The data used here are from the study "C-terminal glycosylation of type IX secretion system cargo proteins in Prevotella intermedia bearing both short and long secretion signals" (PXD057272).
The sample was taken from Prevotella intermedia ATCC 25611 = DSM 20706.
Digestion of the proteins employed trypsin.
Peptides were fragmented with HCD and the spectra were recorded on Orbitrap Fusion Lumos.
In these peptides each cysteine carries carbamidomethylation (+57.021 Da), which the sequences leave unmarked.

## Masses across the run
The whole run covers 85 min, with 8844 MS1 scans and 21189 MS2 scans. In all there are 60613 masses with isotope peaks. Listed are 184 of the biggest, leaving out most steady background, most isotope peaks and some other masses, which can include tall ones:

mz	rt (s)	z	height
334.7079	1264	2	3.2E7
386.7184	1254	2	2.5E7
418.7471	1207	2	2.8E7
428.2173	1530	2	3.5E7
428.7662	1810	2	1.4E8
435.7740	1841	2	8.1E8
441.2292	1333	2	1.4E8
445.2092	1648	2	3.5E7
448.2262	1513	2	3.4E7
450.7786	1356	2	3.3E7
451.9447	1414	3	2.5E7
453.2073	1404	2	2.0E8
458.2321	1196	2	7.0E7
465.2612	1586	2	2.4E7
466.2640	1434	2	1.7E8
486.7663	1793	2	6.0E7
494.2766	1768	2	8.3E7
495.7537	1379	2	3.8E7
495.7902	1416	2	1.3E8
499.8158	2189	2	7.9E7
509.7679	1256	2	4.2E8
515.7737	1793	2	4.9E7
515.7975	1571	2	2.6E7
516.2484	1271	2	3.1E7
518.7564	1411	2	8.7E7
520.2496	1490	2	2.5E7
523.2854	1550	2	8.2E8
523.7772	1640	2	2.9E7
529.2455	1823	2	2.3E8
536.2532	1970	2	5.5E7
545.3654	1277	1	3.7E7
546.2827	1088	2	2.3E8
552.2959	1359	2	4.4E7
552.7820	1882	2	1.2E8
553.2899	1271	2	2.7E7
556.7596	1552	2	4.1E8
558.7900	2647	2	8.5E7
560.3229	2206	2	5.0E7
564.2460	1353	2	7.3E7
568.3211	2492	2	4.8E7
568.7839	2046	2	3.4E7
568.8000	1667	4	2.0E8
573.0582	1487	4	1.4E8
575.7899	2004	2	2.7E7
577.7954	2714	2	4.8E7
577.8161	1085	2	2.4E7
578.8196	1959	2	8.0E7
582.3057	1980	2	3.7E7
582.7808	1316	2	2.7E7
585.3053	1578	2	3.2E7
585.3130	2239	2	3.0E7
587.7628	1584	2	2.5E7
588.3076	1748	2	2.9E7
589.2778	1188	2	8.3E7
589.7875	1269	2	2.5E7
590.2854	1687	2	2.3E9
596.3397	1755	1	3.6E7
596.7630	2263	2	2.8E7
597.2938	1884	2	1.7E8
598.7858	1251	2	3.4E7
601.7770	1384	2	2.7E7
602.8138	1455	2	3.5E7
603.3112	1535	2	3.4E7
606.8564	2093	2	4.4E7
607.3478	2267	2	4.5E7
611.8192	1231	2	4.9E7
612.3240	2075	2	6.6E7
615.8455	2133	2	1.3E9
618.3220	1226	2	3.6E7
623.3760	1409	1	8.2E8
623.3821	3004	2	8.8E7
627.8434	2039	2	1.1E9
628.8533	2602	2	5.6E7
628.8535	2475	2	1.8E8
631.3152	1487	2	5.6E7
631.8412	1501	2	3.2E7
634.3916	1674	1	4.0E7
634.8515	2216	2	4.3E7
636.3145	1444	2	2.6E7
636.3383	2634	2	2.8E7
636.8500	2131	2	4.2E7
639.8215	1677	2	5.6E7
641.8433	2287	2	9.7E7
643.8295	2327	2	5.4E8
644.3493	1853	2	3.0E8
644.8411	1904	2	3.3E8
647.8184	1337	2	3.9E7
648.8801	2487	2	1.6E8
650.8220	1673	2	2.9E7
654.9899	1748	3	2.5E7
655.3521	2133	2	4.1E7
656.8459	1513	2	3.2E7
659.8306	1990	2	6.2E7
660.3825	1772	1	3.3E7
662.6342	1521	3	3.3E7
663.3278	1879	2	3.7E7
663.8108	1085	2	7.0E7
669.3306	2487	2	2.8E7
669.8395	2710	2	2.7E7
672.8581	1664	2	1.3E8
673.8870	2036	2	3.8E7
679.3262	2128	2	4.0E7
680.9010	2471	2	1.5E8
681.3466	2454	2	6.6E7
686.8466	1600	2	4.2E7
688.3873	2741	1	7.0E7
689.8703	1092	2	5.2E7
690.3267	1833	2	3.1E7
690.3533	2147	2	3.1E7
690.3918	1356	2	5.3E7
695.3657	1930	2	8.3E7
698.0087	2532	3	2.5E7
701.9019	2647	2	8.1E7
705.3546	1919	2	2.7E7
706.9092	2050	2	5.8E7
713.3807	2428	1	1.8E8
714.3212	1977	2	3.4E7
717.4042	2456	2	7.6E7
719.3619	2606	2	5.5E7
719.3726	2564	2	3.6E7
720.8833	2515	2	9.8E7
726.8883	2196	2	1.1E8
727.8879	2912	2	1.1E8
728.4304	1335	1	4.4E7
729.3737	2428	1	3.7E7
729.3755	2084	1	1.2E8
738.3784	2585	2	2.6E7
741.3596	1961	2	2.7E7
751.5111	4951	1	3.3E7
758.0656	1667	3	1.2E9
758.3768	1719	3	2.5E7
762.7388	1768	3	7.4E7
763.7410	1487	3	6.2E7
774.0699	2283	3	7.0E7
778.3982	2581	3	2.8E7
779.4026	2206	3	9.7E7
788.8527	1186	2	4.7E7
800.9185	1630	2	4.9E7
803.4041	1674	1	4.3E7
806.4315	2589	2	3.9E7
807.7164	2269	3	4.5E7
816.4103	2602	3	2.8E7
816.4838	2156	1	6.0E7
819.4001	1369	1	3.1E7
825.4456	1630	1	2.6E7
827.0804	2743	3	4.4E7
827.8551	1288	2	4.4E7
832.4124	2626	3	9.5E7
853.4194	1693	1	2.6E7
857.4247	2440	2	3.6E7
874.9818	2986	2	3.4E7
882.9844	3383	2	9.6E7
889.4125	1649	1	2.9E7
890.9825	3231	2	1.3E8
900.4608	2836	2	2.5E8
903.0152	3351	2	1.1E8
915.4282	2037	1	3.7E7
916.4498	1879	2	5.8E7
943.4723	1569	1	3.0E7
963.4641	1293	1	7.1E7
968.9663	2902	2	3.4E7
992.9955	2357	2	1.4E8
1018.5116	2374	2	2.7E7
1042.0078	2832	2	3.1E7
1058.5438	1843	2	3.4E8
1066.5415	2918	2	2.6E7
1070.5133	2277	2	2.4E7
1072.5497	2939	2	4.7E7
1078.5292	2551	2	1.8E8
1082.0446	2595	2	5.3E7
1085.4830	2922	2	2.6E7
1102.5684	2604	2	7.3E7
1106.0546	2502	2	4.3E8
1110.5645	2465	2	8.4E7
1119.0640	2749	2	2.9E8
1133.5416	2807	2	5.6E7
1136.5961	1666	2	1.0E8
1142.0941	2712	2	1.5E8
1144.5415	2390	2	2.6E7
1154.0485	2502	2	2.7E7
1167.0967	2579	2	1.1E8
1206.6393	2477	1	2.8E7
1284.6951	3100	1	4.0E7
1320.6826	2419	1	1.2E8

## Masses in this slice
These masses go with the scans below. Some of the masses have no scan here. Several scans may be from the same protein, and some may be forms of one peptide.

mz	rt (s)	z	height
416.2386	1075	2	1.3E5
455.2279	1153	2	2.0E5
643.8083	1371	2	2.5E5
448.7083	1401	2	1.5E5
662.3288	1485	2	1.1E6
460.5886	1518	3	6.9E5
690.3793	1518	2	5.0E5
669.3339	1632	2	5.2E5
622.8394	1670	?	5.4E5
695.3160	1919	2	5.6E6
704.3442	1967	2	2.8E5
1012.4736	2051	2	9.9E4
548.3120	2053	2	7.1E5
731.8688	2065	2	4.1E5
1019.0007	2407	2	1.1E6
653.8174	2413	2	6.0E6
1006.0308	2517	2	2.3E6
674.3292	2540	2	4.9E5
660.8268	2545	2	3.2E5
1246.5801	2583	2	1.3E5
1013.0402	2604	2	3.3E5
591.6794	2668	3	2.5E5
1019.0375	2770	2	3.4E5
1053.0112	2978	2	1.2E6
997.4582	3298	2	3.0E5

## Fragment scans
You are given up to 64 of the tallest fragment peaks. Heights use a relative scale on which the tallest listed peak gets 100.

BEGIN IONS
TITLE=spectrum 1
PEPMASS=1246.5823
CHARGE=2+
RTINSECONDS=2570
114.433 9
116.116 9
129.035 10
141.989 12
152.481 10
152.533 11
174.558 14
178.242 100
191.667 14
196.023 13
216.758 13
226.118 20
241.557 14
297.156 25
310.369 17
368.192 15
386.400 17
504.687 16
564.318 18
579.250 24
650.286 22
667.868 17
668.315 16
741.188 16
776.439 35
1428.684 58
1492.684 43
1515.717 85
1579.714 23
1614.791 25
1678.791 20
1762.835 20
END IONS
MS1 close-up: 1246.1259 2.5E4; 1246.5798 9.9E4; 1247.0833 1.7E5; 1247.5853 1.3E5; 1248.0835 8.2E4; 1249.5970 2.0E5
Annotated peaks: 297.156 [b3]; 368.192 [b4]; 579.250 [b6-NH3]; 650.286 [b7-NH3]; 776.439 [y6]; 1428.684 [y12-CH4SO]; 1492.684 [y12]; 1515.717 [y13-CH4SO]; 1579.714 [y13]; 1614.791 [y14-CH4SO]; 1678.791 [y14]
Suggested sequence: APQANNAFVSPEM[Oxidation]NNDFVQNLR 90%
Protein: a variant or close relative of TonB-dependent receptor (CUC04_01990, A0A2G9IFD4)

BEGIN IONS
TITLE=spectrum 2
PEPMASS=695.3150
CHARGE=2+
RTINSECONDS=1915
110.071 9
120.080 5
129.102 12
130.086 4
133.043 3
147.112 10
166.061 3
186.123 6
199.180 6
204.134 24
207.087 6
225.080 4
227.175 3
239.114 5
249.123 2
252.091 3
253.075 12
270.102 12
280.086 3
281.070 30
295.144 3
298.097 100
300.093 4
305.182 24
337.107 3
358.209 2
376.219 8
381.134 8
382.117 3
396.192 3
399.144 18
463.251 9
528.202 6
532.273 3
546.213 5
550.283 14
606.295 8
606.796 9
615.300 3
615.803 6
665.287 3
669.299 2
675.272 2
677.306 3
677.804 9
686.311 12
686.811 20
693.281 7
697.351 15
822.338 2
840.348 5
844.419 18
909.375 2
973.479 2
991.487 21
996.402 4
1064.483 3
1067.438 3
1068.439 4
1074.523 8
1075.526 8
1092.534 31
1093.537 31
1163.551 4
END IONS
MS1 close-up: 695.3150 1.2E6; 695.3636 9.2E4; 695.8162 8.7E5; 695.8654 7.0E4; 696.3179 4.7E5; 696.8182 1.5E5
Annotated peaks: 110.071 [imm(H)]; 120.080 [imm(F)]; 129.102 [y1-H2O]; 130.086 [y1-NH3]; 133.043 [a1]; 147.112 [y1]; 186.123 [y2-H2O]; 204.134 [y2]; 239.114 [internal HT]; 249.123 [internal TF]; 270.102 [a2]; 280.086 [b2-H2O]; 295.144 [internal FF]; 298.097 [b2]; 305.182 [y3]; 358.209 [y4-H2O]; 376.219 [y4]; 381.134 [b3-H2O]; 396.192 [internal TFF]; 399.144 [b3]; 463.251 [y5]; 528.202 [b4-H2O]; 532.273 [y6-H2O]; 546.213 [b4]; 550.283 [y6]; 606.295 [y11-H2O++]; 606.796 [y11-H2O++ iso1]; 615.300 [y11++]; 665.287 [a5]; 675.272 [b5-H2O]; 686.311 [prec-H2O++]; 693.281 [b5]; 697.351 [y7]; 822.338 [b6-H2O]; 840.348 [b6]; 844.419 [y8]; 909.375 [b7-H2O]; 973.479 [y9-H2O]; 991.487 [y9]; 996.402 [b8-H2O]; 1067.438 [b9-H2O]; 1074.523 [y10-H2O]; 1075.526 [y10-H2O iso1]; 1092.534 [y10]; 1093.537 [y10 iso1]
Suggested sequence: CHTFFFSSATGK 99%
Protein: Lipoprotein (CLI71_09805, A0A2A6ECF2)

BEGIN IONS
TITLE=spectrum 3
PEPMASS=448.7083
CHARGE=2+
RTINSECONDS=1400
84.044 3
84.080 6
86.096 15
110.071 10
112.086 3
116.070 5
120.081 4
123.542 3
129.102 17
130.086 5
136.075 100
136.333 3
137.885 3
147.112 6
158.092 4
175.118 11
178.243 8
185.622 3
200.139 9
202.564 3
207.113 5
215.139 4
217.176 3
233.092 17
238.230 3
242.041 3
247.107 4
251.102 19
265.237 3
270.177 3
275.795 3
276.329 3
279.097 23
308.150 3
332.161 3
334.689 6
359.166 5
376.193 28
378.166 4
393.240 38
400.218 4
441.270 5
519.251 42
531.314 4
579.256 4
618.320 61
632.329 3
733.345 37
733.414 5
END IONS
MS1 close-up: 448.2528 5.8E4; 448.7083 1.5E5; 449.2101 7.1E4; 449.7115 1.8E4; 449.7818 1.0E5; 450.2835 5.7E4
Annotated peaks: 112.086 [imm(R-NH3)]; 136.075 [imm(Y)]; 158.092 [y1-NH3]; 175.118 [y1]; 251.102 [a2]; 279.097 [b2]; 359.166 [y3-NH3]; 376.193 [y3]; 378.166 [b3]; 519.251 [y4]; 618.320 [y5]; 733.345 [y6]
Suggested sequence: YDVE[Methyl]SNR 90%
Protein: Lipoprotein (CLI71_09805, A0A2A6ECF2)

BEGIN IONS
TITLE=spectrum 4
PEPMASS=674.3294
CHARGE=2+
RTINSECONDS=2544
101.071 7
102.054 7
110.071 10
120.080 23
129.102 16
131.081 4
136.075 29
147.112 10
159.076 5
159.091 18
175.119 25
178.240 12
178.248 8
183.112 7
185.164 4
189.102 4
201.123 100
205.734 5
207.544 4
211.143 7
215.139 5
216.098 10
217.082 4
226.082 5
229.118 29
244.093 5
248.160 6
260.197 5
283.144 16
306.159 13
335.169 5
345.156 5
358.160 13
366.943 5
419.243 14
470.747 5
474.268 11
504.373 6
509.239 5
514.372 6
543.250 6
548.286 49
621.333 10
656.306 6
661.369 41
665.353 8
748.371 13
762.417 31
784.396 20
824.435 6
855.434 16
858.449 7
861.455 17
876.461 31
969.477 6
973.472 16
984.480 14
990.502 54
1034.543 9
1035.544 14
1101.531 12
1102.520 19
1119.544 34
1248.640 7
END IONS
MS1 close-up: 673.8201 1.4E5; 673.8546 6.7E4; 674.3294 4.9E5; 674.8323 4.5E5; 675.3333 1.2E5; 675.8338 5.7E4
Annotated peaks: 102.054 [imm(E)]; 175.119 [y1]; 201.123 [a2]; 215.139 [internal TI]; 216.098 [internal NT]; 226.082 [internal EN-H2O]; 229.118 [b2]; 244.093 [internal EN]; 306.159 [y2]; 358.160 [b3]; 419.243 [y3]; 548.286 [y4]; 661.369 [y5]; 762.417 [y6]; 858.449 [y7-H2O]; 876.461 [y7]; 973.472 [y8-NH3]; 990.502 [y8]; 1101.531 [y9-H2O]; 1102.520 [y9-NH3]; 1119.544 [y9]
Suggested sequence: DLENNTIEIMR 99%
Protein: Proline--tRNA ligase (proS, A0A0T7ANK9)

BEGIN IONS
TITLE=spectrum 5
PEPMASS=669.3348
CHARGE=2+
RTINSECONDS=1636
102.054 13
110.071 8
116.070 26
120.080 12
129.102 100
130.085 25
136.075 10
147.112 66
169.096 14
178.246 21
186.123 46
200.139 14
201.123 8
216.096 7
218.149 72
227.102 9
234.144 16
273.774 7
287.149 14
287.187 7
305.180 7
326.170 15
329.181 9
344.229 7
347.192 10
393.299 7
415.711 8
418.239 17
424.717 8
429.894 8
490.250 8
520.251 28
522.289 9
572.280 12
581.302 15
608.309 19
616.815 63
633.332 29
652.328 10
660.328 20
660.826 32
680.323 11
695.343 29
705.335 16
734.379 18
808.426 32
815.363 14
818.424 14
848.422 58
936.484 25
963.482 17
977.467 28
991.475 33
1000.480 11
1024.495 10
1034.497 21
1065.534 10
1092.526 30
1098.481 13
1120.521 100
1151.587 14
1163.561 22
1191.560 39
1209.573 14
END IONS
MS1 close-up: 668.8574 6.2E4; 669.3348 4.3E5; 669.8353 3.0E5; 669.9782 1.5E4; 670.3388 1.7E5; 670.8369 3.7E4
Annotated peaks: 102.054 [imm(E)]; 120.080 [imm(F)]; 129.102 [y1-H2O]; 130.085 [y1-NH3]; 147.112 [y1]; 200.139 [y2-H2O]; 201.123 [y2-NH3]; 216.096 [internal TN]; 218.149 [y2]; 287.149 [b2-NH3]; 329.181 [y3-H2O]; 347.192 [y3]; 415.711 [b7-H2O++]; 424.717 [b7++]; 490.250 [y4]; 520.251 [b4]; 633.332 [b5]; 660.328 [prec-H2O++]; 660.826 [prec-NH3++]; 705.335 [y6]; 734.379 [b6]; 818.424 [y7]; 848.422 [b7]; 963.482 [a8]; 991.475 [b8]; 1034.497 [y9]; 1092.526 [a9]; 1120.521 [b9]; 1163.561 [a10]; 1191.560 [b10]
Suggested sequence: FRTDITNE[Methyl]EAK 90%
Protein: a variant or close relative of DUF6383 domain-containing protein (CTI18_08390, A0A2G8ICZ3)

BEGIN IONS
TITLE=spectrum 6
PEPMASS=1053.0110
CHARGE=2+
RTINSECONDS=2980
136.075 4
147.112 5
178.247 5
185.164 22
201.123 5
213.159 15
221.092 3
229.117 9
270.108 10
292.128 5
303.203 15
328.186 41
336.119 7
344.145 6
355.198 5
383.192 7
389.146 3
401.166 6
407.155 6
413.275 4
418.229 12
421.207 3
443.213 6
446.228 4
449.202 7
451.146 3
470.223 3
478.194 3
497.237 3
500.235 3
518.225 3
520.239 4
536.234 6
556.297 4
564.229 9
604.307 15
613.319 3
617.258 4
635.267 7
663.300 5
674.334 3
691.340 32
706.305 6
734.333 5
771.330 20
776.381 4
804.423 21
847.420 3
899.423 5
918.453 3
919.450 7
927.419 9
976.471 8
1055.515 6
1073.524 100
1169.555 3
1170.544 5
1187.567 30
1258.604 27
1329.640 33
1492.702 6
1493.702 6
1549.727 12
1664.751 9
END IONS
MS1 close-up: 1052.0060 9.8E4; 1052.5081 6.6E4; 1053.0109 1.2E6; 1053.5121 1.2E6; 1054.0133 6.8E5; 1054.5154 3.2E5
Annotated peaks: 136.075 [imm(Y)]; 147.112 [y1]; 185.164 [a2]; 201.123 [internal IS]; 213.159 [b2]; 221.092 [internal GY]; 229.117 [internal DL]; 270.108 [internal PGD]; 292.128 [internal GYA]; 303.203 [y3]; 328.186 [b3]; 336.119 [internal DGY]; 344.145 [internal DLD]; 383.192 [internal PGDI]; 389.146 [internal SWD]; 401.166 [internal DLDG]; 407.155 [internal DGYA]; 418.229 [y4]; 443.213 [internal VDLD]; 449.202 [internal LDGY]; 470.223 [internal PGDIS]; 556.297 [b5]; 604.307 [y5]; 613.319 [b6]; 691.340 [y6]; 776.381 [b7]; 804.423 [y7]; 847.420 [b8]; 918.453 [b9]; 919.450 [y8]; 976.471 [y9]; 1055.515 [y10-H2O]; 1073.524 [y10]; 1169.555 [b12-NH3]; 1170.544 [y11-NH3]; 1187.567 [y11]; 1258.604 [y12]; 1329.640 [y13]; 1492.702 [y14]; 1493.702 [y14 iso1]; 1549.727 [y15]; 1664.751 [y16]
Suggested sequence: IVDLDGYAANPGDISWDGVK 99%
Protein: Glycerate dehydrogenase (CTI16_05300, A0A2G8I6H6)

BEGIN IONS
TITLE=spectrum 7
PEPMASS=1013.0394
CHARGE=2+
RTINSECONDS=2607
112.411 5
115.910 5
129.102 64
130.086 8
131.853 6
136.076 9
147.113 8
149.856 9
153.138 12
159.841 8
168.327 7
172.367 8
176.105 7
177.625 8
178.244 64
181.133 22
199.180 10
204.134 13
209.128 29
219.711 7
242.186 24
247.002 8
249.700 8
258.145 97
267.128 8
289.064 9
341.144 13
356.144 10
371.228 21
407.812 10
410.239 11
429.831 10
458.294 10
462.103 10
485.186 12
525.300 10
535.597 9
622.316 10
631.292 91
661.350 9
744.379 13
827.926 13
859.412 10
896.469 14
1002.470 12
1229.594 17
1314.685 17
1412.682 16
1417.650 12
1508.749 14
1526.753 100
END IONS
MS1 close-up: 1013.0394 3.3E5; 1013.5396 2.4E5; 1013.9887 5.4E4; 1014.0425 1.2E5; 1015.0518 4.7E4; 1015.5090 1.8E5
Annotated peaks: no ion series assigned
Suggested sequence: no reliable match

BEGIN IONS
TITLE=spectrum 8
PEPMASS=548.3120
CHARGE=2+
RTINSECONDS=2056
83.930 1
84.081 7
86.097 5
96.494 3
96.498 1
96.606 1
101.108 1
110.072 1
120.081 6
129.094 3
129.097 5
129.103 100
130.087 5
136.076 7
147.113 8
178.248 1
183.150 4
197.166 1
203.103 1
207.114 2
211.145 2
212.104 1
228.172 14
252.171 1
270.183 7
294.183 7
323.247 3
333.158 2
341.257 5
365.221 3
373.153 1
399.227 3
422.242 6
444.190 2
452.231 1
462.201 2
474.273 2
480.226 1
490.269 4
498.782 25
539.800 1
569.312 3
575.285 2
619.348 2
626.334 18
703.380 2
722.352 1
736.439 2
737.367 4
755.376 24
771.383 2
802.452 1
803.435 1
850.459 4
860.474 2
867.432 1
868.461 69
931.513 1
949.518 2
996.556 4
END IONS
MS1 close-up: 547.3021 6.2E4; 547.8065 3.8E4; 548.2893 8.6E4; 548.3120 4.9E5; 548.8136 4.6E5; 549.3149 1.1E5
Annotated peaks: 84.081 [imm(K-NH3)]; 86.097 [imm(L/I)]; 101.108 [imm(K)]; 120.081 [imm(F)]; 129.103 [y1-H2O]; 130.087 [y1-NH3]; 147.113 [y1]; 211.145 [b2-NH3]; 228.172 [b2]; 294.183 [y2]; 323.247 [b3-H2O]; 333.158 [internal GFGA]; 341.257 [b3]; 365.221 [y3]; 422.242 [y4]; 490.269 [y9-NH3++]; 498.782 [y9++]; 539.800 [prec-NH3++]; 569.312 [y5]; 626.334 [y6]; 737.367 [y7-H2O]; 755.376 [y7]; 802.452 [b8]; 850.459 [y8-H2O]; 868.461 [y8]; 931.513 [b9-H2O]; 949.518 [b9]; 996.556 [y9]
Suggested sequence: VKLEGFGAFK 99%
Protein: Viral histone-like protein (CTI18_10860, A0A2G8I7E5)

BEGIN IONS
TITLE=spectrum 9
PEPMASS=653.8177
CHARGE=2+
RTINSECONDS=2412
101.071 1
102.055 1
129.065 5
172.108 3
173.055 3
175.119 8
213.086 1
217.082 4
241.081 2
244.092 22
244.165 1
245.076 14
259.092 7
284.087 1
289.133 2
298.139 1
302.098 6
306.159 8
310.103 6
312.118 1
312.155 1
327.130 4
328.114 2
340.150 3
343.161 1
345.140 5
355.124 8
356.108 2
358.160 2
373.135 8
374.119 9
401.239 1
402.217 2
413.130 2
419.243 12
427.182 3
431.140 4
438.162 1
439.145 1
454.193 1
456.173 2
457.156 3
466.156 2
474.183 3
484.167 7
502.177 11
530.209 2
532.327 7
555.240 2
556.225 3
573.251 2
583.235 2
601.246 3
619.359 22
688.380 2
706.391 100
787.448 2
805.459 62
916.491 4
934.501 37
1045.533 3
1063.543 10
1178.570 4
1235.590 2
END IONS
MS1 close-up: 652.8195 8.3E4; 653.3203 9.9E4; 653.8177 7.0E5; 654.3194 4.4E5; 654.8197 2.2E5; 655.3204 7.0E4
Annotated peaks: 101.071 [a2]; 102.055 [imm(E)]; 129.065 [b2]; 173.055 [internal GD]; 175.119 [y1]; 217.082 [internal DE-CO]; 241.081 [internal EE-H2O]; 244.092 [b3]; 245.076 [internal DE]; 259.092 [internal EE]; 284.087 [internal GDE-H2O]; 289.133 [y2-NH3]; 302.098 [internal GDE]; 306.159 [y2]; 340.150 [internal EEV-H2O]; 345.140 [a4]; 355.124 [b4-H2O]; 356.108 [internal DEE-H2O]; 358.160 [internal EEV]; 373.135 [b4]; 374.119 [internal DEE]; 401.239 [internal SSIL]; 402.217 [y3-NH3]; 419.243 [y3]; 431.140 [internal GDEE]; 474.183 [a5]; 484.167 [b5-H2O]; 502.177 [b5]; 532.327 [y4]; 573.251 [a6]; 583.235 [b6-H2O]; 601.246 [b6]; 619.359 [y5]; 688.380 [y6-H2O]; 706.391 [y6]; 787.448 [y7-H2O]; 805.459 [y7]; 916.491 [y8-H2O]; 934.501 [y8]; 1045.533 [y9-H2O]; 1063.543 [y9]; 1178.570 [y10]; 1235.590 [y11]
Suggested sequence: AGDEEVSSILMR 99%
Protein: Lipoprotein (CLI71_09805, A0A2A6ECF2)

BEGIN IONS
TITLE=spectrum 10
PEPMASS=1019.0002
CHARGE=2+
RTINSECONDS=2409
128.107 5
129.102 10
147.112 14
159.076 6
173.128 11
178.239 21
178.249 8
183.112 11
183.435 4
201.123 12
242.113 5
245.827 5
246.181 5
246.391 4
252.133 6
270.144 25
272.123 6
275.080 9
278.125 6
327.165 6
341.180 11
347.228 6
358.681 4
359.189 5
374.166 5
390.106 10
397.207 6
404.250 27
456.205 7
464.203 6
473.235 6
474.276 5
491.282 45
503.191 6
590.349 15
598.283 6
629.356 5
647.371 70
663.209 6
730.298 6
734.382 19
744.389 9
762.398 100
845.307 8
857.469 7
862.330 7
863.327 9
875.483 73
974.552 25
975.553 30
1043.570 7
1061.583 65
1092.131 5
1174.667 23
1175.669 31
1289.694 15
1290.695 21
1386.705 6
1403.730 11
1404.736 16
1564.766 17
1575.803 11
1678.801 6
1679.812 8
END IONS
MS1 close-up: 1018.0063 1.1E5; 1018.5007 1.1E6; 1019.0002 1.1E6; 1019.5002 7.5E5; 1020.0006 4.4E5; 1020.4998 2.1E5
Annotated peaks: 129.102 [y1-H2O]; 147.112 [y1]; 159.076 [internal SA]; 173.128 [a2]; 183.112 [b2-H2O]; 201.123 [b2]; 246.181 [y2]; 270.144 [b3-H2O]; 272.123 [internal DGV]; 275.080 [internal NC]; 341.180 [b4-H2O]; 347.228 [y3]; 359.189 [b4]; 374.166 [internal TSAN]; 390.106 [internal CND]; 404.250 [y4]; 456.205 [b5-NH3]; 473.235 [b5]; 491.282 [y5]; 503.191 [internal CNDL]; 590.349 [y6]; 629.356 [y7-H2O]; 647.371 [y7]; 744.389 [y8-H2O]; 762.398 [y8]; 845.307 [b8-NH3]; 857.469 [y9-H2O]; 862.330 [b8]; 863.327 [b8 iso1]; 875.483 [y9]; 974.552 [y10]; 975.553 [y10 iso1]; 1043.570 [y11-H2O]; 1061.583 [y11]; 1174.667 [y12]; 1175.669 [y12 iso1]; 1289.694 [y13]; 1290.695 [y13 iso1]; 1386.705 [y14-NH3]; 1403.730 [y14]; 1404.736 [y14 iso1]
Suggested sequence: VTSANCNDLSVIDGVSGTVK as its M+1 isotope 90%
Protein: Peptidase (CTM58_10955, A0A2M8TQN0)

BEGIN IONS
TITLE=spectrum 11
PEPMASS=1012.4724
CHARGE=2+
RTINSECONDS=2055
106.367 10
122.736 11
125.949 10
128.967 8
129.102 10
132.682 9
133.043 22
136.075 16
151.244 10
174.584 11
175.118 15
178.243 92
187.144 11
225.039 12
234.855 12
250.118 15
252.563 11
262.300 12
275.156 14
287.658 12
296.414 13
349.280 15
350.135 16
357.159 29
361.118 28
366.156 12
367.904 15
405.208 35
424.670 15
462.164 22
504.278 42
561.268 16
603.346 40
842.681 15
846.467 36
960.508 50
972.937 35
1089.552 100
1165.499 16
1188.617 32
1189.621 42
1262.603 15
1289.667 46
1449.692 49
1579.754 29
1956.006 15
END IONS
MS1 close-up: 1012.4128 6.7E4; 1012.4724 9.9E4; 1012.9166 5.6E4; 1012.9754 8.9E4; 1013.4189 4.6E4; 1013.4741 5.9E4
Annotated peaks: 133.043 [imm(C(cam))]; 175.118 [y1]; 187.144 [a2]; 357.159 [b3-H2O]; 361.118 [internal CAE]; 405.208 [y3]; 462.164 [internal TCAE]; 504.278 [y4]; 603.346 [y5]; 846.467 [y8]; 960.508 [y9]; 1089.552 [y10]; 1188.617 [y11]; 1189.621 [y11 iso1]; 1289.667 [y12]; 1449.692 [y13]
Suggested sequence: ITCAECTVENGSVVVTER 99%
Protein: DUF6383 domain-containing protein (CTI18_08390, A0A2G8ICZ3)

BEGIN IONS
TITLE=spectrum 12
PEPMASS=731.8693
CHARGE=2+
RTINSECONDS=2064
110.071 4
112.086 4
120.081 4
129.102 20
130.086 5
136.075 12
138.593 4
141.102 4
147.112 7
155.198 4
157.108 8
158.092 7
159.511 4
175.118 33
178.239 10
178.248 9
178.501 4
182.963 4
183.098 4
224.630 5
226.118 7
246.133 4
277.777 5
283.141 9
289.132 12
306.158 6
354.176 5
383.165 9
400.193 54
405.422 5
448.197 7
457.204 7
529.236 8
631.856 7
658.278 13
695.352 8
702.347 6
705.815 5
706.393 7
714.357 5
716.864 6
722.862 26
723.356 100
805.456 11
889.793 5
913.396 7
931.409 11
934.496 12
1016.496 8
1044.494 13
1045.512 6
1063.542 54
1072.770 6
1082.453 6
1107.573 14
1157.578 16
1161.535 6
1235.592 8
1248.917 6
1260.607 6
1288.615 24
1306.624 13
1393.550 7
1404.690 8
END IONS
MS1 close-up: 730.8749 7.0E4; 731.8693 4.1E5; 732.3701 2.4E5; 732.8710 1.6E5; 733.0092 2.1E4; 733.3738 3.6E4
Compared with scan 9, the neutral mass is about 156.10 Da heavier. Shared peaks include scan 9's y1, y2, y6, y7, y8, y9 and y11. Moved by the same mass: scan 9's b3 to 400.193 (b4 here), b4 to 529.236 (b5 here), b5 to 658.278 (b6 here).
Annotated peaks: 112.086 [imm(R-NH3)]; 157.108 [y1-H2O]; 158.092 [y1-NH3]; 175.118 [y1]; 289.132 [y2-NH3]; 306.158 [y2]; 383.165 [b4-NH3]; 400.193 [b4]; 457.204 [b9-H2O++]; 529.236 [b5]; 658.278 [b6]; 706.393 [y6]; 722.862 [prec-H2O++]; 723.356 [prec-NH3++]; 805.456 [y7]; 913.396 [b9-H2O]; 931.409 [b9]; 934.496 [y8]; 1016.496 [a10]; 1044.494 [b10]; 1063.542 [y9]; 1157.578 [b11]; 1161.535 [y10-NH3]; 1235.592 [y11]; 1288.615 [b12]; 1306.624 [y12]
Suggested sequence: RAGDEEVSSILMR 99%
Protein: Lipoprotein (CLI71_09805, A0A2A6ECF2)

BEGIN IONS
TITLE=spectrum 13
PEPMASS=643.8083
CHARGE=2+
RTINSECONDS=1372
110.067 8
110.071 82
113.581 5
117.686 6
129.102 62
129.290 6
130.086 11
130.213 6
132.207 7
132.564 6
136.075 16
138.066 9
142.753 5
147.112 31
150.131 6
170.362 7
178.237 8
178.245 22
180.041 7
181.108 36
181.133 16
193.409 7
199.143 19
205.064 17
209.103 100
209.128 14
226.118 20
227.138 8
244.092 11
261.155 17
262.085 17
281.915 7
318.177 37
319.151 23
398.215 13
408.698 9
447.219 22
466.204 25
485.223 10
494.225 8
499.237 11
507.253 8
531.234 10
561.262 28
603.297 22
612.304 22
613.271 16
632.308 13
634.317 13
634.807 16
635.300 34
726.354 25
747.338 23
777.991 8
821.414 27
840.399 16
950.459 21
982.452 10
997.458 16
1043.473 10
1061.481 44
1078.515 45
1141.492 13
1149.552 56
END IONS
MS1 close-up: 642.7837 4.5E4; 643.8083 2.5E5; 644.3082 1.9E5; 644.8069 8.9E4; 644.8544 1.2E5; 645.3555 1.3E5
Annotated peaks: 110.071 [imm(H)]; 129.102 [y1-H2O]; 130.086 [y1-NH3]; 147.112 [y1]; 181.108 [a2]; 209.103 [b2]; 244.092 [internal NE]; 261.155 [y2]; 318.177 [y3]; 319.151 [b3-H2O]; 447.219 [y4]; 466.204 [b4]; 485.223 [b8++]; 561.262 [y5]; 613.271 [b5]; 634.807 [prec-H2O++]; 635.300 [prec-NH3++]; 726.354 [b6]; 821.414 [y7]; 840.399 [b7]; 950.459 [y8]; 1061.481 [y9-NH3]; 1078.515 [y9]; 1149.552 [y10]
Suggested sequence: HAQEFLNEGNK 99%
Protein: Translation initiation factor IF-3 (infC, A0A0H5B156)

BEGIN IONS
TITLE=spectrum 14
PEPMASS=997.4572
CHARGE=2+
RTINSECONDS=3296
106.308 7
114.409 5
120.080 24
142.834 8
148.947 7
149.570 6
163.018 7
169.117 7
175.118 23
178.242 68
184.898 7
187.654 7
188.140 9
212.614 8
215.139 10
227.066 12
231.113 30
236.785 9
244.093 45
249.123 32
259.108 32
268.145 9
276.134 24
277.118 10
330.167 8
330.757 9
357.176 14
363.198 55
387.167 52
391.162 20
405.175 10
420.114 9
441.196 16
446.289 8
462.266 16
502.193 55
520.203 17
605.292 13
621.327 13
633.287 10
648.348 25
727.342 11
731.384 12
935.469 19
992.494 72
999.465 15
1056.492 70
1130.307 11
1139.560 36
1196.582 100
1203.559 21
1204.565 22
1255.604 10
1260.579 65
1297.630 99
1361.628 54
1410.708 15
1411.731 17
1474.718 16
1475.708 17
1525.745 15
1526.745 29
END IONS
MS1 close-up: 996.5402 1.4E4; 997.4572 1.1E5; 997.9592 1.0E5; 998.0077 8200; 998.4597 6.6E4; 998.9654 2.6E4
Annotated peaks: 120.080 [imm(F)]; 175.118 [y1]; 215.139 [internal LT]; 244.093 [internal QD]; 249.123 [a2]; 259.108 [b2-H2O]; 276.134 [internal FQ]; 277.118 [b2]; 330.167 [internal DLT]; 357.176 [internal QDL]; 363.198 [y3]; 387.167 [b3-H2O]; 391.162 [internal FQD]; 405.175 [b3]; 462.266 [y4]; 502.193 [b4-H2O]; 520.203 [b4]; 605.292 [a5]; 633.287 [b5]; 648.348 [y5]; 731.384 [y6-CH4SO]; 935.469 [y8-CH4SO]; 992.494 [y9-CH4SO]; 999.465 [y8]; 1056.492 [y9]; 1139.560 [y10-CH4SO]; 1196.582 [y11-CH4SO]; 1203.559 [y10]; 1204.565 [y10 iso1]; 1260.579 [y11]; 1297.630 [y12-CH4SO]; 1361.628 [y12]; 1410.708 [y13-CH4SO]; 1474.718 [y13]; 1525.745 [y14-CH4SO]
Suggested sequence: EFQDLTGFGGFM[Oxidation]WVSTR 99%
Protein: Lipoprotein (CLI71_09805, A0A2A6ECF2)

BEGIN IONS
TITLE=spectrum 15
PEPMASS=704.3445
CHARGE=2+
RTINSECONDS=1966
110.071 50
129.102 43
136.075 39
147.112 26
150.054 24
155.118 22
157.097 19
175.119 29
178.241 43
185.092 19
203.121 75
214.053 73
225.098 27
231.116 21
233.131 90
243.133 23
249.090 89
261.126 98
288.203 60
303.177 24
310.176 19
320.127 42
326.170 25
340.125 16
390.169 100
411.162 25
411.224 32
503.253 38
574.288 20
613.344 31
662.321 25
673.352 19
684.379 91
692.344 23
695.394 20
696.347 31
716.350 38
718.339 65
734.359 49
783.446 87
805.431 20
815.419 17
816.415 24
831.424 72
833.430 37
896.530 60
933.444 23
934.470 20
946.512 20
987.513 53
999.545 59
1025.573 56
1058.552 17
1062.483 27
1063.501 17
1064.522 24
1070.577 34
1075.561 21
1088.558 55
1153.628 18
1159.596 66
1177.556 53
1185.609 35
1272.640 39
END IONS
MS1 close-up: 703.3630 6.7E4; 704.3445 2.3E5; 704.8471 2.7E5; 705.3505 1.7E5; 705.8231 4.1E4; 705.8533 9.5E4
Annotated peaks: 129.102 [y1-H2O]; 136.075 [imm(Y)]; 147.112 [y1]; 185.092 [b2-CH4SO]; 249.090 [b2]; 310.176 [y2]; 320.127 [b3]; 411.224 [y3]; 574.288 [y4]; 718.339 [y6]; 831.424 [y7]; 987.513 [y9]; 1088.558 [y10]; 1159.596 [y11]
Suggested sequence: TM[Oxidation]ATGVIGSYTYK 99%
Protein: DUF6383 domain-containing protein (CTI18_08390, A0A2G8ICZ3)
Another precursor seems to contribute: MVNEELEESVTK, charge 2, m/z 704.34; its peaks: 231.116 [b2]; 692.344 [y6]; 805.431 [y7]; 934.470 [y8]; 1177.556 [y10]

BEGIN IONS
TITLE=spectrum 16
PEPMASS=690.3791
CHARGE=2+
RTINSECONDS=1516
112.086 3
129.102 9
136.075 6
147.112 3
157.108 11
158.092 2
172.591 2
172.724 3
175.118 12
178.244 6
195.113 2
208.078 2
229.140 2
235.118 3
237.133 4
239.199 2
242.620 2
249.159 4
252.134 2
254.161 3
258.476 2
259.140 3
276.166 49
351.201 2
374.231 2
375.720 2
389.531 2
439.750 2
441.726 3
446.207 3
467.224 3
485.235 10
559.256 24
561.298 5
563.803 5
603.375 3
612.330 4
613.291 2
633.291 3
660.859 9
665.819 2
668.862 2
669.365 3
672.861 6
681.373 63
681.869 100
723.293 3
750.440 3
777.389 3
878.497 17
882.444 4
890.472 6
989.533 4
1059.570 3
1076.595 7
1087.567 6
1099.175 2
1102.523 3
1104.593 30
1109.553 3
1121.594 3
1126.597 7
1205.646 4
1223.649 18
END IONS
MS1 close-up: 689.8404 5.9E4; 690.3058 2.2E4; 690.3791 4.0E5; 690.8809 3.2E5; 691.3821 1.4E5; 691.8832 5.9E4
Annotated peaks: 112.086 [imm(R-NH3)]; 157.108 [y1-H2O]; 158.092 [y1-NH3]; 175.118 [y1]; 235.118 [internal PH]; 237.133 [b2-NH3]; 254.161 [b2]; 259.140 [y2-NH3]; 276.166 [y2]; 375.720 [b6++]; 439.750 [b7++]; 485.235 [y4-NH3]; 563.803 [y9++]; 603.375 [b5]; 612.330 [y10++]; 613.291 [y5-NH3]; 681.373 [prec-H2O++]; 681.869 [prec-NH3++]; 750.440 [b6]; 777.389 [y6]; 878.497 [b7]; 890.472 [y7]; 989.533 [y8]; 1076.595 [a9]; 1087.567 [b9-NH3]; 1104.593 [b9]; 1126.597 [y9]; 1205.646 [b10]; 1223.649 [y10]
Suggested sequence: RPHVIFQPETR 99%
Protein: Viral histone-like protein (CTI18_10860, A0A2G8I7E5)

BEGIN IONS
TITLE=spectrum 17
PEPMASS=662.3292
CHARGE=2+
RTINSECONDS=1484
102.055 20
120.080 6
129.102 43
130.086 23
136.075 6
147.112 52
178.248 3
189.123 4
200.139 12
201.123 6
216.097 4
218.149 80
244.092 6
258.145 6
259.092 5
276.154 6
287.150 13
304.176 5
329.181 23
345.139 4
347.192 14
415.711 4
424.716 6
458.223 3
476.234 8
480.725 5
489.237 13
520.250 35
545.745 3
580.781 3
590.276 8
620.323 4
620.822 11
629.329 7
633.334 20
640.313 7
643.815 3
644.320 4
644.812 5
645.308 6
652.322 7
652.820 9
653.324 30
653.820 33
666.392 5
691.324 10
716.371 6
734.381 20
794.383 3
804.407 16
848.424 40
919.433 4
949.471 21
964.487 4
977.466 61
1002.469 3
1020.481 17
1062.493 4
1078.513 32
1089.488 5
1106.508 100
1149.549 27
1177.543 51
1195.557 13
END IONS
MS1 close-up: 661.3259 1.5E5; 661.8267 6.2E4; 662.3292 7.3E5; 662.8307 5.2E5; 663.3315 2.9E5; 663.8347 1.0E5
Against scan 5, the neutral mass is about 14.01 Da lighter. The peaks in common include that scan's b4, b5, b6, b7, b7++, y1, y2 and y3. Shifted by that mass: scan 5's b8 to 977.466, b9 to 1106.508, b10 to 1177.543, y4 to 476.234, y6 to 691.324.
Annotated peaks: 102.055 [imm(E)]; 120.080 [imm(F)]; 129.102 [y1-H2O]; 130.086 [y1-NH3]; 147.112 [y1]; 200.139 [y2-H2O]; 201.123 [y2-NH3]; 216.097 [internal TN]; 218.149 [y2]; 244.092 [internal NE]; 259.092 [internal EE]; 287.150 [b2-NH3]; 304.176 [b2]; 329.181 [y3-H2O]; 345.139 [internal TNE]; 347.192 [y3]; 415.711 [b7-H2O++]; 424.716 [b7++]; 458.223 [y4-H2O]; 476.234 [y4]; 480.725 [b8-NH3++]; 489.237 [b8++]; 520.250 [b4]; 590.276 [y5]; 633.334 [b5]; 653.324 [prec-H2O++]; 653.820 [prec-NH3++]; 691.324 [y6]; 716.371 [b6-H2O]; 734.381 [b6]; 804.407 [y7]; 848.424 [b7]; 919.433 [y8]; 949.471 [a8]; 977.466 [b8]; 1002.469 [y9-H2O]; 1020.481 [y9]; 1078.513 [a9]; 1089.488 [b9-NH3]; 1106.508 [b9]; 1149.549 [a10]; 1177.543 [b10]
Suggested sequence: FRTDITNEEAK 99%
Protein: a variant or close relative of DUF6383 domain-containing protein (CTI18_08390, A0A2G8ICZ3)

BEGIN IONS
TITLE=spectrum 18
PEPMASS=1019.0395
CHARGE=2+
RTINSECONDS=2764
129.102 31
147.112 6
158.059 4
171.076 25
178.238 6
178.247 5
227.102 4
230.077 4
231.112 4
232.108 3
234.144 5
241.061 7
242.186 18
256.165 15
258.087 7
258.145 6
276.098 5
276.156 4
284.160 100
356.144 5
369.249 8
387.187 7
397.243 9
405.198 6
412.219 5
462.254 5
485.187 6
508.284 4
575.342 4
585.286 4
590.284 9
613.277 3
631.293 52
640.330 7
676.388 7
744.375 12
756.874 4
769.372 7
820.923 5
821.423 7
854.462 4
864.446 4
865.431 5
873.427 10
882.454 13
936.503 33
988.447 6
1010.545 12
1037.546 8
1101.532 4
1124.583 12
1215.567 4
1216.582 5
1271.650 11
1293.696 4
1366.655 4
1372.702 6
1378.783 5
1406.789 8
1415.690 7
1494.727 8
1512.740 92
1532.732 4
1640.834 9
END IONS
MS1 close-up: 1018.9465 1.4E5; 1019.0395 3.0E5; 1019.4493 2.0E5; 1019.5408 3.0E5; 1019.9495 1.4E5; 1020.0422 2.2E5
Annotated peaks: 129.102 [y1-H2O]; 147.112 [y1]; 171.076 [b2]; 227.102 [internal PE]; 242.186 [internal LK]; 256.165 [a3]; 258.145 [y2-H2O]; 276.156 [y2]; 284.160 [b3]; 356.144 [internal PEE]; 369.249 [a4]; 387.187 [y3-H2O]; 397.243 [b4]; 405.198 [y3]; 412.219 [internal PSIN]; 485.187 [internal PEEE]; 613.277 [y5-H2O]; 631.293 [y5]; 640.330 [internal PSINLD]; 744.375 [y6]; 756.874 [y13++]; 820.923 [y14++]; 821.423 [y14++ iso1]; 873.427 [y7]; 988.447 [y8]; 1101.532 [y9]; 1215.567 [y10]; 1293.696 [b12]; 1378.783 [a13]; 1406.789 [b13]; 1415.690 [y12]; 1494.727 [y13-H2O]; 1512.740 [y13]; 1640.834 [y14]
Suggested sequence: [Delta:H(2)C(2)]-SGLLKPSINLDELPEEEK 85%; else none of these 15%
Protein: Lipoprotein (CLI71_09805, A0A2A6ECF2)

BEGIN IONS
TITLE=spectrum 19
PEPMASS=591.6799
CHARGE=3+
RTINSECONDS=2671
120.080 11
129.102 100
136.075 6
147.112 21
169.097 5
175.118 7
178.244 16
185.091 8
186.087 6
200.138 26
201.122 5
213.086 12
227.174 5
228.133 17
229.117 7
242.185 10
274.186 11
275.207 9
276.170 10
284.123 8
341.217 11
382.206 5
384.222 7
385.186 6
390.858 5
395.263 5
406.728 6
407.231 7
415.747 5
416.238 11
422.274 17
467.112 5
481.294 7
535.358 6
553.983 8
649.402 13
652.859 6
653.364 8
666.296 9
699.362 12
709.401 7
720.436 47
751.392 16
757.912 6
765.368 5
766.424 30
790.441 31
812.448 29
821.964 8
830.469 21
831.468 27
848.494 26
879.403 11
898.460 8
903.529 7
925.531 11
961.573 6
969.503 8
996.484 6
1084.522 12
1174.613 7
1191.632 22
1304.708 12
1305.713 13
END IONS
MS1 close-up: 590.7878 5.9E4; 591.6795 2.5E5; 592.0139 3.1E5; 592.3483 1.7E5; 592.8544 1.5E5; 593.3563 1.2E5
Annotated peaks: 120.080 [imm(F)]; 129.102 [y1-H2O]; 147.112 [y1]; 186.087 [internal AN]; 200.138 [internal NL-CO]; 201.122 [internal LD-CO]; 227.174 [internal LL]; 228.133 [internal NL]; 229.117 [internal LD]; 242.185 [b2]; 275.207 [y2]; 276.170 [internal FK]; 341.217 [internal NLL]; 406.728 [b7++]; 416.238 [y7-NH3++]; 422.274 [y3]; 481.294 [y8++]; 535.358 [y4]; 553.983 [y14+++]; 649.402 [y5]; 652.859 [y11++]; 653.364 [y11++ iso1]; 709.401 [y12++]; 720.436 [y6]; 757.912 [y13-NH3++]; 766.424 [y13++]; 812.448 [b7]; 821.964 [y14-NH3++]; 830.469 [y14++]; 831.468 [y7-NH3]; 848.494 [y7]; 925.531 [b8]; 961.573 [y8]; 1174.613 [y10-NH3]; 1191.632 [y10]; 1304.708 [y11]; 1305.713 [y11 iso1]
Suggested sequence: IKNLLDDIQANIFKK 99%
Protein: Proline--tRNA ligase (proS, A0A0T7ANK9)

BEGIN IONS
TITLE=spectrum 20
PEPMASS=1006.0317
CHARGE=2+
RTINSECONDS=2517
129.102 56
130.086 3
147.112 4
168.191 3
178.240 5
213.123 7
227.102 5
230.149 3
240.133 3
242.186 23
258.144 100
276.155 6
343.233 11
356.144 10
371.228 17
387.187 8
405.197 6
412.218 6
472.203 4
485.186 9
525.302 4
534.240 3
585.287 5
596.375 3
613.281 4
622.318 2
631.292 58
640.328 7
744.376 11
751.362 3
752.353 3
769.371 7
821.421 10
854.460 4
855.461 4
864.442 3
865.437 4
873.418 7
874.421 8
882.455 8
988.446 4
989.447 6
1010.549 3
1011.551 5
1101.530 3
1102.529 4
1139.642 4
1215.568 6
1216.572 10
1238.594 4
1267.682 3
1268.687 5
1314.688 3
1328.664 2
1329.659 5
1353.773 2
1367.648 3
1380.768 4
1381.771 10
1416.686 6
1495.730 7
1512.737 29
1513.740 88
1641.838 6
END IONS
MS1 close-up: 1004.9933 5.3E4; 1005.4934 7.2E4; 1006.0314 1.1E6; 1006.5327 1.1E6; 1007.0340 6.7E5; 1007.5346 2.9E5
Against scan 18, this peptide measures about 26.02 Da lighter. The peaks in common include scan 18's y3, y5, y6, y7, y8, y9, y10 and y13. Moved by the same mass: scan 18's b3 to 258.144, b4 to 371.228, b12 to 1267.682, b13 to 1380.768.
Annotated peaks: 129.102 [y1-H2O]; 130.086 [y1-NH3]; 147.112 [y1]; 227.102 [internal PE]; 230.149 [a3]; 240.133 [b3-H2O]; 242.186 [internal LK]; 258.144 [b3]; 276.155 [y2]; 343.233 [a4]; 356.144 [internal PEE]; 371.228 [b4]; 387.187 [y3-H2O]; 405.197 [y3]; 412.218 [internal PSIN]; 472.203 [internal NLDE]; 485.186 [internal PEEE]; 525.302 [internal PSINL]; 534.240 [y4]; 596.375 [b6]; 613.281 [y5-H2O]; 631.292 [y5]; 640.328 [internal PSINLD]; 744.376 [y6]; 873.418 [y7]; 874.421 [y7 iso1]; 988.446 [y8]; 1101.530 [y9]; 1102.529 [y9 iso1]; 1215.568 [y10]; 1267.682 [b12]; 1328.664 [y11]; 1380.768 [b13]; 1512.737 [y13]
Suggested sequence: SGLLKPSINLDELPEEEK 99%
Protein: Lipoprotein (CLI71_09805, A0A2A6ECF2)

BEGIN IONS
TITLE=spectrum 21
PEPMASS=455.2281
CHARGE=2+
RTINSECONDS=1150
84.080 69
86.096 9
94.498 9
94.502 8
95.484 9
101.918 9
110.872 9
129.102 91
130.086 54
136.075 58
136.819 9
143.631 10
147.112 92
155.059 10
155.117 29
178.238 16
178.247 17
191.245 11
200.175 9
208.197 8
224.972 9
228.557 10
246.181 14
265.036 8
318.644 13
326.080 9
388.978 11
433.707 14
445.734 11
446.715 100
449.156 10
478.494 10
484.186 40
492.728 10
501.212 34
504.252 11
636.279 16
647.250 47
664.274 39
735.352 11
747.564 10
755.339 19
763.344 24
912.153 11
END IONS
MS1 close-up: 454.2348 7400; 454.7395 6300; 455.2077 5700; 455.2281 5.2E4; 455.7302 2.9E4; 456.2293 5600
Annotated peaks: 84.080 [imm(K-NH3)]; 129.102 [y1-H2O]; 130.086 [y1-NH3]; 136.075 [imm(Y)]; 147.112 [y1]; 155.117 [b1]; 246.181 [y2]; 446.715 [prec-NH3++]; 484.186 [b4-NH3]; 501.212 [b4]; 636.279 [a5]; 647.250 [b5-NH3]; 664.274 [b5]; 735.352 [a6]; 755.339 [y6]; 763.344 [b6]
Suggested sequence: [Delta:H(2)C(2)]-KGECYVK 90%
Protein: Lipoprotein (CLI71_09805, A0A2A6ECF2)

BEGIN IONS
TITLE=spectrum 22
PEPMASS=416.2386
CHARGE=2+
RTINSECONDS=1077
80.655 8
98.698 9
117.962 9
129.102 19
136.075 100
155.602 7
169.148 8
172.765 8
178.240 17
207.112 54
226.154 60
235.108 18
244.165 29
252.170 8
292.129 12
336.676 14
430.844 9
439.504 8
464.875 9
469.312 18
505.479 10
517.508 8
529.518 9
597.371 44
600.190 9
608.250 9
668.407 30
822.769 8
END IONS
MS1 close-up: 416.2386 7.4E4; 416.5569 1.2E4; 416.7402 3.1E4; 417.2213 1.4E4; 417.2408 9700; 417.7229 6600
Annotated peaks: 129.102 [y1-H2O]; 136.075 [imm(Y)]; 207.112 [a2]; 226.154 [y2-H2O]; 235.108 [b2]; 244.165 [y2]; 292.129 [b3]; 469.312 [y4]; 597.371 [y6]; 668.407 [y7]
Suggested sequence: YAGAPKPK 99%
Protein: Viral histone-like protein (CTI18_10860, A0A2G8I7E5)

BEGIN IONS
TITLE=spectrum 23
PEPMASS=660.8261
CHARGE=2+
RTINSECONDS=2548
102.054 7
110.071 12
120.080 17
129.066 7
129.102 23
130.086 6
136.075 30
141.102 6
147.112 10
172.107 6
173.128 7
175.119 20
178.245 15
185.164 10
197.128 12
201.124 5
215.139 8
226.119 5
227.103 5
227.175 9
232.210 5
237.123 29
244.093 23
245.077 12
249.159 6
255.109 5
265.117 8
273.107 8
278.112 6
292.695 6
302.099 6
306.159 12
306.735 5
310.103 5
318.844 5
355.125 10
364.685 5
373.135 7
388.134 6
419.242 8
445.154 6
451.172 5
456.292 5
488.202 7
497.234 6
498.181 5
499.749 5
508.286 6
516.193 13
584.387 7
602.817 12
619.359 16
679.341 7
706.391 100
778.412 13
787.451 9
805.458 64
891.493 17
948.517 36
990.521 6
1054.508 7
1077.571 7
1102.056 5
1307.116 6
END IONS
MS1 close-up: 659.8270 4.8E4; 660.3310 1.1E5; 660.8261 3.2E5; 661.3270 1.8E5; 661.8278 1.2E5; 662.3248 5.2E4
Relative to scan 9, the neutral mass is about 14.02 Da heavier. The peaks in common include scan 9's b3, b4, y1, y2, y3, y5, y6 and y7. Shifted by that mass: that scan's b5 to 516.193, y8 to 948.517.
Annotated peaks: 102.054 [imm(E)]; 129.066 [b2]; 173.128 [internal SI-CO]; 175.119 [y1]; 201.124 [internal SI]; 227.175 [internal IL]; 244.093 [b3]; 245.077 [internal DE]; 273.107 [internal EE[Methyl]]; 302.099 [internal GDE]; 306.159 [y2]; 355.125 [b4-H2O]; 373.135 [b4]; 388.134 [internal DEE[Methyl]]; 419.242 [y3]; 445.154 [internal GDEE[Methyl]]; 498.181 [b5-H2O]; 516.193 [b5]; 619.359 [y5]; 706.391 [y6]; 787.451 [y7-H2O]; 805.458 [y7]; 948.517 [y8]
Suggested sequence: AGDEE[Methyl]VSSILMR 90%
Protein: Lipoprotein (CLI71_09805, A0A2A6ECF2)

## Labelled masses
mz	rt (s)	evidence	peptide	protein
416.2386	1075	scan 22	YAGAPKPK	Viral histone-like protein (A0A2G8I7E5)
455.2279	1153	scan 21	[Delta:H(2)C(2)]-KGECYVK	Lipoprotein (A0A2A6ECF2)
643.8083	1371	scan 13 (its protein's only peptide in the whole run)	HAQEFLNEGNK	infC (rests on one peptide)
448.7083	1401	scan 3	YDVE[Methyl]SNR	Lipoprotein (A0A2A6ECF2)
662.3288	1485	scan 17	FRTDITNEEAK	a variant or close relative of DUF6383 domain-containing protein (A0A2G8ICZ3)
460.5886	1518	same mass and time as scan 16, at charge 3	RPHVIFQPETR	Viral histone-like protein (A0A2G8I7E5)
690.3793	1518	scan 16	RPHVIFQPETR	Viral histone-like protein (A0A2G8I7E5)
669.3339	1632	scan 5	FRTDITNE[Methyl]EAK	a variant or close relative of DUF6383 domain-containing protein (A0A2G8ICZ3)
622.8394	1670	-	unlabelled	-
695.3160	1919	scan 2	CHTFFFSSATGK	Lipoprotein (A0A2A6ECF2)
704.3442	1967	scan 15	TM[Oxidation]ATGVIGSYTYK	DUF6383 domain-containing protein (A0A2G8ICZ3)
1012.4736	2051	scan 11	ITCAECTVENGSVVVTER	DUF6383 domain-containing protein (A0A2G8ICZ3)
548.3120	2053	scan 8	VKLEGFGAFK	Viral histone-like protein (A0A2G8I7E5)
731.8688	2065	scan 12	RAGDEEVSSILMR	Lipoprotein (A0A2A6ECF2)
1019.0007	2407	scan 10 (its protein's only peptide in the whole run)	VTSANCNDLSVIDGVSGTVK as its M+1 isotope	Peptidase (A0A2M8TQN0) (rests on one peptide)
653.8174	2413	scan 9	AGDEEVSSILMR	Lipoprotein (A0A2A6ECF2)
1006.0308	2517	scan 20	SGLLKPSINLDELPEEEK	Lipoprotein (A0A2A6ECF2)
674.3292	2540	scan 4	DLENNTIEIMR	proS
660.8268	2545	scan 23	AGDEE[Methyl]VSSILMR	Lipoprotein (A0A2A6ECF2)
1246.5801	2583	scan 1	APQANNAFVSPEM[Oxidation]NNDFVQNLR	a variant or close relative of TonB-dependent receptor (A0A2G9IFD4)
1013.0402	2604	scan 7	unlabelled	-
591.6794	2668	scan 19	IKNLLDDIQANIFKK	proS
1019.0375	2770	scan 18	[Delta:H(2)C(2)]-SGLLKPSINLDELPEEEK	Lipoprotein (A0A2A6ECF2)
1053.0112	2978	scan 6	IVDLDGYAANPGDISWDGVK	Glycerate dehydrogenase (A0A2G8I6H6)
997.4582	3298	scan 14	EFQDLTGFGGFM[Oxidation]WVSTR	Lipoprotein (A0A2A6ECF2)

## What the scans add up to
- Scans 2, 3, 9, 12, 14, 18, 20, 21 and 23: 7 peptides of Lipoprotein (CLI71_09805, A0A2A6ECF2). These scans cover residues 51-57, 66-82, 114-125, 135-141 and 183-213 of its 213 residues.
- Scans 4 and 19: 2 peptides of Proline--tRNA ligase (proS, A0A0T7ANK9). These scans cover residues 370-380 and 398-412 of its 493 residues.
- Scans 5, 11, 15 and 17: 3 peptides of DUF6383 domain-containing protein (CTI18_08390, A0A2G8ICZ3) or of its close relatives.
- Scans 8, 16 and 22: 3 peptides of Viral histone-like protein (CTI18_10860, A0A2G8I7E5). These scans cover residues 72-81, 103-113 and 136-143 of its 156 residues.